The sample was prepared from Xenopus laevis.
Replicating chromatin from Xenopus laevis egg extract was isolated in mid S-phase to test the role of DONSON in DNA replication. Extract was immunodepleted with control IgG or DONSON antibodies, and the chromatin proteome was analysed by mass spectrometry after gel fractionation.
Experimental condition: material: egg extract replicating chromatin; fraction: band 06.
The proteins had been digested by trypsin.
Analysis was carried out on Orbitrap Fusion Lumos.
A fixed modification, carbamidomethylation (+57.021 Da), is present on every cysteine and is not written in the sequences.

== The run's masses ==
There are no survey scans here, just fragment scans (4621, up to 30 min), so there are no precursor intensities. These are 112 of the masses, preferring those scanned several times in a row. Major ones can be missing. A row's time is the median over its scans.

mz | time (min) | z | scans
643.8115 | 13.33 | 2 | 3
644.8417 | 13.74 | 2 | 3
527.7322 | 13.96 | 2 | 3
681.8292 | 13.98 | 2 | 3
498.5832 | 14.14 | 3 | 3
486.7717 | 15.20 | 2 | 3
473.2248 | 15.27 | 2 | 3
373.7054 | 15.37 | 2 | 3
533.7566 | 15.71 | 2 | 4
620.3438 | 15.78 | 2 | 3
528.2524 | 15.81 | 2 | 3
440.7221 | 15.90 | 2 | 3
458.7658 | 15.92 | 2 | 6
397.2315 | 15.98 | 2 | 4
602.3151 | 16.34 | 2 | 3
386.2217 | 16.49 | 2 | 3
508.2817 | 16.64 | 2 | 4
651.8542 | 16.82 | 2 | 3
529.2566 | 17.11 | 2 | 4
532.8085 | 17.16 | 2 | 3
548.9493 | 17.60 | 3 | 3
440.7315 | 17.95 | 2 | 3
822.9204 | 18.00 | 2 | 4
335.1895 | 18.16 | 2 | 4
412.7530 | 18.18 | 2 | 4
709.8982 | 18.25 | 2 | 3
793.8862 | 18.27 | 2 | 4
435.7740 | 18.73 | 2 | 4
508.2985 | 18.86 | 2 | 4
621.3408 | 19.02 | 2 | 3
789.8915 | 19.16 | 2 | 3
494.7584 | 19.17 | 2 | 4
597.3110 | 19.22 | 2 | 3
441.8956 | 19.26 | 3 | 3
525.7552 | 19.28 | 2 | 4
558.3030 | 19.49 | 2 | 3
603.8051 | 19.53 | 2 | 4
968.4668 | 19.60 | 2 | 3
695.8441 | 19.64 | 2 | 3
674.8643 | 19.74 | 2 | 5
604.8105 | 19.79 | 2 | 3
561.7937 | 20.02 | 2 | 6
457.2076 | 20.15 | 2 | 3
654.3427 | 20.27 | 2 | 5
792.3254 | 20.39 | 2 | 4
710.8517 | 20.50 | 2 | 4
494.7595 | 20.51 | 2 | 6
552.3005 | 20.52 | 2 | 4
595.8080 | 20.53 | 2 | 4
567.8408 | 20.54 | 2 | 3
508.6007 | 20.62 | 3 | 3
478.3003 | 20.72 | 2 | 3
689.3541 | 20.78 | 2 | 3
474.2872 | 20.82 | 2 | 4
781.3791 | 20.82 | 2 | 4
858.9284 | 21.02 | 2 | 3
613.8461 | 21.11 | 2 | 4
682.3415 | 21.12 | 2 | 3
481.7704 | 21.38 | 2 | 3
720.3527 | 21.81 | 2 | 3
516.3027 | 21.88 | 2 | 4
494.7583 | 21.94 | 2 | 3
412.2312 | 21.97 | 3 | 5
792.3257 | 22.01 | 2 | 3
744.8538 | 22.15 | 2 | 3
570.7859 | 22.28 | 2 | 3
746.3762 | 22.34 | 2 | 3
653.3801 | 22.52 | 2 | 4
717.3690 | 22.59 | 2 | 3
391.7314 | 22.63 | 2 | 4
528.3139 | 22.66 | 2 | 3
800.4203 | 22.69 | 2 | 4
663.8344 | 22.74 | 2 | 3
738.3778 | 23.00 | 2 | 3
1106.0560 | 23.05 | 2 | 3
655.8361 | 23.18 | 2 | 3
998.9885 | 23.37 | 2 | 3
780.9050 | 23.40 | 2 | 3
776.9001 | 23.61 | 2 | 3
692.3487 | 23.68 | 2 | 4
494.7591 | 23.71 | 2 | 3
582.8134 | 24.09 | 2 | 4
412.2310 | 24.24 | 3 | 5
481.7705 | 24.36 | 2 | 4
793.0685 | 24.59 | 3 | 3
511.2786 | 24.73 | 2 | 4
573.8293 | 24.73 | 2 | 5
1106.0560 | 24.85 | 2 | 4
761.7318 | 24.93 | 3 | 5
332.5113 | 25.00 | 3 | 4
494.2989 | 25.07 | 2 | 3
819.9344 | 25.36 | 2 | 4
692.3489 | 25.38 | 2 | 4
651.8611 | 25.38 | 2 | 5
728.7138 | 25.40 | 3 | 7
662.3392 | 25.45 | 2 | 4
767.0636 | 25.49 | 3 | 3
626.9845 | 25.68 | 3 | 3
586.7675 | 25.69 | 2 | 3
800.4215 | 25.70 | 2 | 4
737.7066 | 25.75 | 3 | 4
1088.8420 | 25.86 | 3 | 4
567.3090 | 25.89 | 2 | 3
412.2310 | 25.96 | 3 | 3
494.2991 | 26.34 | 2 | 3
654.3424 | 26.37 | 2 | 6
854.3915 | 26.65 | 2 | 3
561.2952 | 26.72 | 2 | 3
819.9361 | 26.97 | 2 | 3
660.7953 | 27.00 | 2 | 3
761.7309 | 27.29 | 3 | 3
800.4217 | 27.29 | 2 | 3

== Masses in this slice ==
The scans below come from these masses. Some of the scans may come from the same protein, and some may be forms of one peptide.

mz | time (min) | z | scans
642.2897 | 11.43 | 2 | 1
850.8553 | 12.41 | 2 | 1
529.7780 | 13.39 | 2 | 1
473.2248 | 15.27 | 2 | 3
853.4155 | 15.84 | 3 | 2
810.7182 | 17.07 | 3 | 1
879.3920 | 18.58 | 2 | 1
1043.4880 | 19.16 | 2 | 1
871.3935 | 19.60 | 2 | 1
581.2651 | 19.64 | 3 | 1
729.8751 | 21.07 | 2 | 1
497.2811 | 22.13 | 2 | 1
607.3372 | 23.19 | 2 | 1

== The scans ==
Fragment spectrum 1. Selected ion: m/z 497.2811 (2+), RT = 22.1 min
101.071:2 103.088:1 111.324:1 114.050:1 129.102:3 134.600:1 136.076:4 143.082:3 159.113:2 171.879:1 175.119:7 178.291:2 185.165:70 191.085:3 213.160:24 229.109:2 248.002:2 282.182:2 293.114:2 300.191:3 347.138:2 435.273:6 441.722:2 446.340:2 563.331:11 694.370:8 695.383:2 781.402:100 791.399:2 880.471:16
Labelled peaks:
175.119: y1 +R
435.273: y3 +FI
563.331: y4 +Q
694.370: y5 +M
781.402: y6 +S
880.471: y7 +V
213.160: b2 +IV
300.191: b3 +S
282.182: b3-H2O
185.165: a2
347.138: internal SMQ
101.071: immonium Q
Peptide: IVSMQFIR
Match confidence: very strong
Other candidates: none
Protein: Maternal DNA replication licensing factor mcm3 (mmcm3, P49739)

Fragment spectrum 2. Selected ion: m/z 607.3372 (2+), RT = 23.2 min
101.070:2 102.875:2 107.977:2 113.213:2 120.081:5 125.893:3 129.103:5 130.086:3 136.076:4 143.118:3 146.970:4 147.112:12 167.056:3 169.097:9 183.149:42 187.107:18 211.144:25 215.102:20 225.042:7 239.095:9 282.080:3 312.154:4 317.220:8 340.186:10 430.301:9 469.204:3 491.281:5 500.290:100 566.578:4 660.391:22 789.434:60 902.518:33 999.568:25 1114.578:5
Labelled peaks:
147.112: y1 +K
317.220: y3 +GI
430.301: y4 +L
660.391: y6 +TE
789.434: y7 +E
902.518: y8 +L
999.568: y9 +P
500.290: y9++
215.102: b2 +VD
312.154: b3 +P
129.103: y1-H2O
130.086: y1-NH3
491.281: y9-H2O++
187.107: a2
183.149: internal PL-CO
211.144: internal PL
340.186: internal PLE
Peptide: VDPLETELGIK
Match confidence: very strong
Other candidates: none
Protein: Ubiquitin-protein ligase E3A (ube3a.S, Q7ZTL9)

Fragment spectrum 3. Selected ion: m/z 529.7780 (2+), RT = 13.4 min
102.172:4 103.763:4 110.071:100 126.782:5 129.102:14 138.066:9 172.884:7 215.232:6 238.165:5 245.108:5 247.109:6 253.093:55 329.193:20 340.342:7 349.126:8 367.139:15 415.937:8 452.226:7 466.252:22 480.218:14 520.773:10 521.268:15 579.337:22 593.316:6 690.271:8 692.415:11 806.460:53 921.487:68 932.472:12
Labelled peaks:
329.193: y3 +GPR
466.252: y4 +H
579.337: y5 +L
692.415: y6 +L
806.460: y7 +N
921.487: y8 +D
253.093: b2 +HD
367.139: b3 +N
480.218: b4 +L
349.126: b3-H2O
452.226: a4
520.773: parent-H2O++
521.268: parent-NH3++
110.071: immonium H
Peptide: HDNLLHGPR
Match confidence: very strong
Other candidates: none
Protein: Maternal DNA replication licensing factor mcm3 (mmcm3, P49739)

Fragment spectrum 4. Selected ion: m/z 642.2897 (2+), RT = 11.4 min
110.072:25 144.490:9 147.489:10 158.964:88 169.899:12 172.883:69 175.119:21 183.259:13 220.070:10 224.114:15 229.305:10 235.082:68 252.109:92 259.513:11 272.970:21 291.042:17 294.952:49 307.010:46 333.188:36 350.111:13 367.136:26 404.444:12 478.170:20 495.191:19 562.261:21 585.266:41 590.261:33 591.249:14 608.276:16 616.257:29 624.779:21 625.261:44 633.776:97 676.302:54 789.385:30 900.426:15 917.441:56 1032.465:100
Labelled peaks:
175.119: y1 +R
333.188: y3 +SA
562.261: y5 +ND
676.302: y6 +N
789.385: y7 +I
917.441: y8 +Q
1032.465: y9 +D
585.266: y10++ +H
252.109: b2 +NH
367.136: b3 +D
495.191: b4 +Q
608.276: b5 +I
900.426: y8-NH3
235.082: b2-NH3
350.111: b3-NH3
478.170: b4-NH3
590.261: b5-H2O
591.249: b5-NH3
224.114: a2
633.776: parent-NH3++
110.072: immonium H
Peptide: NHDQINNDSAR
Match confidence: very strong
Other candidates: none
Protein: Maternal DNA replication licensing factor mcm3 (mmcm3, P49739)

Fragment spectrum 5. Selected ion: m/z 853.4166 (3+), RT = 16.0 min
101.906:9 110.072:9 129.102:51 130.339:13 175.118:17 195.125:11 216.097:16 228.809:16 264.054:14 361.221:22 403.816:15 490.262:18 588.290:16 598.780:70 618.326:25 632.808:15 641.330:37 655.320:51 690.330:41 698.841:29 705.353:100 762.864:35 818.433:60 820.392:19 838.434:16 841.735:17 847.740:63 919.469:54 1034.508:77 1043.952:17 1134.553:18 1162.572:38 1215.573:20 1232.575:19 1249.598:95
Labelled peaks:
175.118: y1 +R
361.221: y3 +SV
490.262: y4 +E
618.326: y5 +Q
705.353: y6 +S
818.433: y7 +L
919.469: y8 +T
1034.508: y9 +D
1162.572: y10 +Q
1249.598: y11 +S
1215.573: y21++
588.290: b5
838.434: b7 +LH
598.780: b10++ +DEN
655.320: b11++ +L
698.841: b12++ +S
762.864: b13++ +Q
820.392: b14++ +D
1232.575: y11-NH3
690.330: b12-NH3++
847.740: parent-NH3+++
216.097: internal SQ
110.072: immonium H
Peptide: KTDKDLHDENLSQDTLSQESVR
Match confidence: very strong
Other candidates: none
Protein: Maternal DNA replication licensing factor mcm3 (mmcm3, P49739)

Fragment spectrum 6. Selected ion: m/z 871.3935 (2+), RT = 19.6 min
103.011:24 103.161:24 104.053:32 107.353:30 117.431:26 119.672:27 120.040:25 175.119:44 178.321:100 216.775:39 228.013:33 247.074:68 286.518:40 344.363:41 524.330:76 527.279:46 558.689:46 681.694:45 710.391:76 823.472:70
Labelled peaks:
175.119: y1 +R
524.330: y4 +HVL
710.391: y6 +AD
823.472: y7 +I
247.074: b2 +MD
104.053: immonium M
Peptide: MDADNDQEIADHVLR
Match confidence: strong
Other candidates: none
Protein: Maternal DNA replication licensing factor mcm3 (mmcm3, P49739)

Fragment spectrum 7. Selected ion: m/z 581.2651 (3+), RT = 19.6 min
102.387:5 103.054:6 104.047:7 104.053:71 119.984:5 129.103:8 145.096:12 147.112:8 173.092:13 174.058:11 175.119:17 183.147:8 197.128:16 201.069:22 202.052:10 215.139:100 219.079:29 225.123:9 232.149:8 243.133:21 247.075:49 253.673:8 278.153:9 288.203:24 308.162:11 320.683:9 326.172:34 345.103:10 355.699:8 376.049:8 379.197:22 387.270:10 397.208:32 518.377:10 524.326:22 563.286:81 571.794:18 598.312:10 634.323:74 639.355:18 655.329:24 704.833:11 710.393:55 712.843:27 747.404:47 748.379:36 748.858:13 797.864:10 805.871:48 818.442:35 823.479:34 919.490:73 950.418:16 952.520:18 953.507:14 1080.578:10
Same neutral mass as scan 6, in a different charge state and at about the same time. Recurring here: that scan's b2, y1, y4, y6 and y7.
Labelled peaks:
175.119: y1 +R
288.203: y2 +L
387.270: y3 +V
524.326: y4 +H
639.355: y5 +D
710.393: y6 +A
355.699: y6++
823.479: y7 +I
952.520: y8 +E
1080.578: y9 +Q
598.312: y10++ +D
655.329: y11++ +N
712.843: y12++ +D
805.871: y14++ +DA
247.075: b2 +MD
219.079: a2
345.103: internal DND
104.053: immonium M
Peptide: MDADNDQEIADHVLR
Match confidence: very strong
Other candidates: none
Protein: Maternal DNA replication licensing factor mcm3 (mmcm3, P49739)

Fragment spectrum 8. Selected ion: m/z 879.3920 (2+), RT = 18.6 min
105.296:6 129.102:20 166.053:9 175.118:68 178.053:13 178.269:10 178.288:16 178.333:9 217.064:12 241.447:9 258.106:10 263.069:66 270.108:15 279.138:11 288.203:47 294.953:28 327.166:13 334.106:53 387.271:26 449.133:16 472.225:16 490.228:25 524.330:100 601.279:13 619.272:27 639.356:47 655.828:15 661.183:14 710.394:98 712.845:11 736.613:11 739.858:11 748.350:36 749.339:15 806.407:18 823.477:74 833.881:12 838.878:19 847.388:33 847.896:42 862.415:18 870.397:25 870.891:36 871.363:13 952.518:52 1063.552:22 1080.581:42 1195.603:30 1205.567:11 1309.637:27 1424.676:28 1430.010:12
Compared with scan 7, the neutral mass is about 16.00 Da heavier. Recurring here: scan 7's y3, y4, y5, y6, y7, y8, y9 and y12++. Shifted by that mass: scan 7's b2 to 263.069.
Labelled peaks:
175.118: y1 +R
288.203: y2 +L
387.271: y3 +V
524.330: y4 +H
639.356: y5 +D
710.394: y6 +A
823.477: y7 +I
952.518: y8 +E
1080.581: y9 +Q
1195.603: y10 +D
1309.637: y11 +N
1424.676: y12 +D
712.845: y12++
263.069: b2 +M[Oxidation]D
334.106: b3 +A
449.133: b4 +D
1063.552: y9-NH3
270.108: b3-CH4SO
847.388: parent-CH4SO++
258.106: internal QE
847.896: parent-CH4SO++ iso1
Peptide: M[Oxidation]DADNDQEIADHVLR
Match confidence: very strong
Other candidates: none
Protein: Maternal DNA replication licensing factor mcm3 (mmcm3, P49739)

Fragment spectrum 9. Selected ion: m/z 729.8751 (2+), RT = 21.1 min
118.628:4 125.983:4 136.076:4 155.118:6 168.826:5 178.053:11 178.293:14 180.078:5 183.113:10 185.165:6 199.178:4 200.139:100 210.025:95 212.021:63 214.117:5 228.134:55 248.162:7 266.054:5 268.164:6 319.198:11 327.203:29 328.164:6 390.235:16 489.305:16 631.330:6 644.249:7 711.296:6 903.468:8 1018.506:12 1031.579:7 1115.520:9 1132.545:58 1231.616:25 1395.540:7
Labelled peaks:
248.162: y2 +TK
319.198: y3 +A
390.235: y4 +A
489.305: y5 +V
1018.506: y10
1132.545: y11 +N
1231.616: y12 +V
228.134: b2 +NL
327.203: b3 +V
1115.520: y11-NH3
200.139: a2
214.117: internal VN
Peptide: NLVNDDDAIVAATK
Match confidence: very strong
Other candidates: none
Protein: Ubiquitin-protein ligase E3A (ube3a.S, Q7ZTL9)

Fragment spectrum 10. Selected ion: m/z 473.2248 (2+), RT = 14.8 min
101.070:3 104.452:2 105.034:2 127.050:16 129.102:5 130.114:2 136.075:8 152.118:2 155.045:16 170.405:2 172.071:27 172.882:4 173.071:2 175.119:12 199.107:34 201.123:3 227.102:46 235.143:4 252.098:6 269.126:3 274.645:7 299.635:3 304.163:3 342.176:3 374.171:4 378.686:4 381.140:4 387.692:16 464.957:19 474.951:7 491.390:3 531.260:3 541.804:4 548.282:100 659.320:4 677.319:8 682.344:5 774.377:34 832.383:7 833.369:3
Labelled peaks:
175.119: y1 +R
304.163: y2 +E
548.282: y4 +PF
274.645: y4++
677.319: y5 +E
774.377: y6 +P
387.692: y6++
172.071: b2 +GN
269.126: b3 +P
531.260: y4-NH3
659.320: y5-H2O
378.686: y6-H2O++
155.045: b2-NH3
252.098: b3-NH3
381.140: b4-NH3
199.107: internal PE-CO
227.102: internal PE
374.171: internal EPF
Peptide: GNPEPFER
Match confidence: strong
Other candidates: none
Protein: Maternal DNA replication licensing factor mcm3 (mmcm3, P49739)

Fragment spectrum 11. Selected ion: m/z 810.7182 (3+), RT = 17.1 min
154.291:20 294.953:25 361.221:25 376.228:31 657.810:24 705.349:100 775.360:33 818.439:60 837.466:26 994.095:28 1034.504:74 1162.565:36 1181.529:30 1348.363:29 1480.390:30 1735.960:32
Against scan 5, the neutral mass is about 128.10 Da lighter. The peaks in common include scan 5's y3, y6, y7, y9 and y10.
Labelled peaks:
361.221: y3 +SVR
705.349: y6 +SQE
818.439: y7 +L
1034.504: y9 +DT
1162.565: y10 +Q
1181.529: b10
Peptide: TDKDLHDENLSQDTLSQESVR
Match confidence: strong
Other candidates: none
Protein: Maternal DNA replication licensing factor mcm3 (mmcm3, P49739)

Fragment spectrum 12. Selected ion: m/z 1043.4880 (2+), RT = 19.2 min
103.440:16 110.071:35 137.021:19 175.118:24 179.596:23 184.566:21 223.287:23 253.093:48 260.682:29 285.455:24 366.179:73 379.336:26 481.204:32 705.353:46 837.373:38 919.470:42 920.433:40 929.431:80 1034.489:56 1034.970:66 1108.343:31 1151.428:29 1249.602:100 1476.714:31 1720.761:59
Relative to scan 5, this peptide measures about 472.27 Da lighter. Recurring here: that scan's y1, y6 and y11.
Labelled peaks:
175.118: y1 +R
705.353: y6
1249.602: y11
929.431: y16++
366.179: b3 +DLH
481.204: b4 +D
837.373: b7 +ENL
920.433: y16-H2O++
1034.489: parent-H2O++
1034.970: parent-NH3++
253.093: internal HD
110.071: immonium H
Peptide: DLHDENLSQDTLSQESVR
Match confidence: strong
Other candidates: none
Protein: Maternal DNA replication licensing factor mcm3 (mmcm3, P49739)

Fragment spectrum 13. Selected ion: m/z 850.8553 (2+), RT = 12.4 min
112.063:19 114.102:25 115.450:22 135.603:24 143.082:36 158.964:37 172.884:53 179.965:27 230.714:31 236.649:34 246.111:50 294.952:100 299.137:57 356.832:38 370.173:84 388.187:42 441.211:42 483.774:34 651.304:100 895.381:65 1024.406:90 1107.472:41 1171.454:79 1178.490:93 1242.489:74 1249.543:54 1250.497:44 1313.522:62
Labelled peaks:
651.304: y7
895.381: y9 +ED
1024.406: y10 +E
1171.454: y11 +M[Oxidation]
1242.489: y12 +A
1313.522: y13 +A
143.082: b2 +AA
388.187: b5 +SSA
1178.490: y12-CH4SO
299.137: b4-H2O
370.173: b5-H2O
441.211: b6-H2O
246.111: internal ASS
Peptide: AASSAAAM[Oxidation]EEDSGASSSR
Match confidence: strong
Other candidates: none
Protein: Ubiquitin-protein ligase E3A (ube3a.S, Q7ZTL9)

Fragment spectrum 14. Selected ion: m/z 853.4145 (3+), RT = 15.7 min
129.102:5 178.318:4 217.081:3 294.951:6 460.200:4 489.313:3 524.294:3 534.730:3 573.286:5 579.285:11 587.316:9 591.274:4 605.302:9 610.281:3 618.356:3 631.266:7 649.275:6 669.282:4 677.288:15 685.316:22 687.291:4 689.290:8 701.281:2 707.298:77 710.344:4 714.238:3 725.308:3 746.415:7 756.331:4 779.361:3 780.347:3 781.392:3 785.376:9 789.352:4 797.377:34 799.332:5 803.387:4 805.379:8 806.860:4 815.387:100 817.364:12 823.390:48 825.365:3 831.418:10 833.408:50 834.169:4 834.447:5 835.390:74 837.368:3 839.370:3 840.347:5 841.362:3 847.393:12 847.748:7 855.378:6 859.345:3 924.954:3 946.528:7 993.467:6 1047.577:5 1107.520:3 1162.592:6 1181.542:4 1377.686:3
Against scan 11, this peptide measures about 128.09 Da heavier. The peaks in common include that scan's b10. Moved by the same mass: that scan's y3 to 489.313 (y4 here), y7 to 946.528 (y8 here), y9 to 1162.592 (y10 here).
Labelled peaks:
489.313: y4
618.356: y5 +E
746.415: y6 +Q
946.528: y8 +LS
1047.577: y9 +T
524.294: y9++
1162.592: y10 +D
1377.686: y12 +SQ
924.954: y16++
993.467: y17++ +H
1107.520: y19++ +DL
781.392: y20+++ +K
217.081: b2 +TD
460.200: b4 +KD
573.286: b5 +L
710.344: b6 +H
825.365: b7 +D
534.730: b9++ +EN
1181.542: b10 +L
591.274: b10++
756.331: b13++ +SQD
806.860: b14++ +T
129.102: y1-H2O
797.377: a7
847.748: parent-NH3+++
Peptide: TDKDLHDENLSQDTLSQESVRK
Match confidence: strong
Other candidates: none
Protein: Maternal DNA replication licensing factor mcm3 (mmcm3, P49739)

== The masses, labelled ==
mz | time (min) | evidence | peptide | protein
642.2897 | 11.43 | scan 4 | NHDQINNDSAR | mmcm3
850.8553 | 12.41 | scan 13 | AASSAAAM[Oxidation]EEDSGASSSR | ube3a.S
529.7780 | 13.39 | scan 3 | HDNLLHGPR | mmcm3
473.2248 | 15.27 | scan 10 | GNPEPFER | mmcm3
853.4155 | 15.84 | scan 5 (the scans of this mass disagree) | KTDKDLHDENLSQDTLSQESVR | mmcm3
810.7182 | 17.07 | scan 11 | TDKDLHDENLSQDTLSQESVR | mmcm3
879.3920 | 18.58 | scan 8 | M[Oxidation]DADNDQEIADHVLR | mmcm3
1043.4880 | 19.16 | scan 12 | DLHDENLSQDTLSQESVR | mmcm3
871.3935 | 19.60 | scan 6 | MDADNDQEIADHVLR | mmcm3
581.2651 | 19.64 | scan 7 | MDADNDQEIADHVLR | mmcm3
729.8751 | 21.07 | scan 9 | NLVNDDDAIVAATK | ube3a.S
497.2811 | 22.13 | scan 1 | IVSMQFIR | mmcm3
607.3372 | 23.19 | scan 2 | VDPLETELGIK | ube3a.S

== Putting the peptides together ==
- Scans 1, 3, 4, 5, 6, 7, 8, 10, 11, 12 and 14: 9 peptides of Maternal DNA replication licensing factor mcm3 (mmcm3, P49739). These scans cover residues 489-503, 548-556, 562-569, 599-609, 664-686 and 774-781 of its 807 residues.
- Scans 2, 9 and 13: 3 peptides of Ubiquitin-protein ligase E3A (ube3a.S, Q7ZTL9). These scans cover residues 229-246, 393-406 and 458-468 of its 908 residues.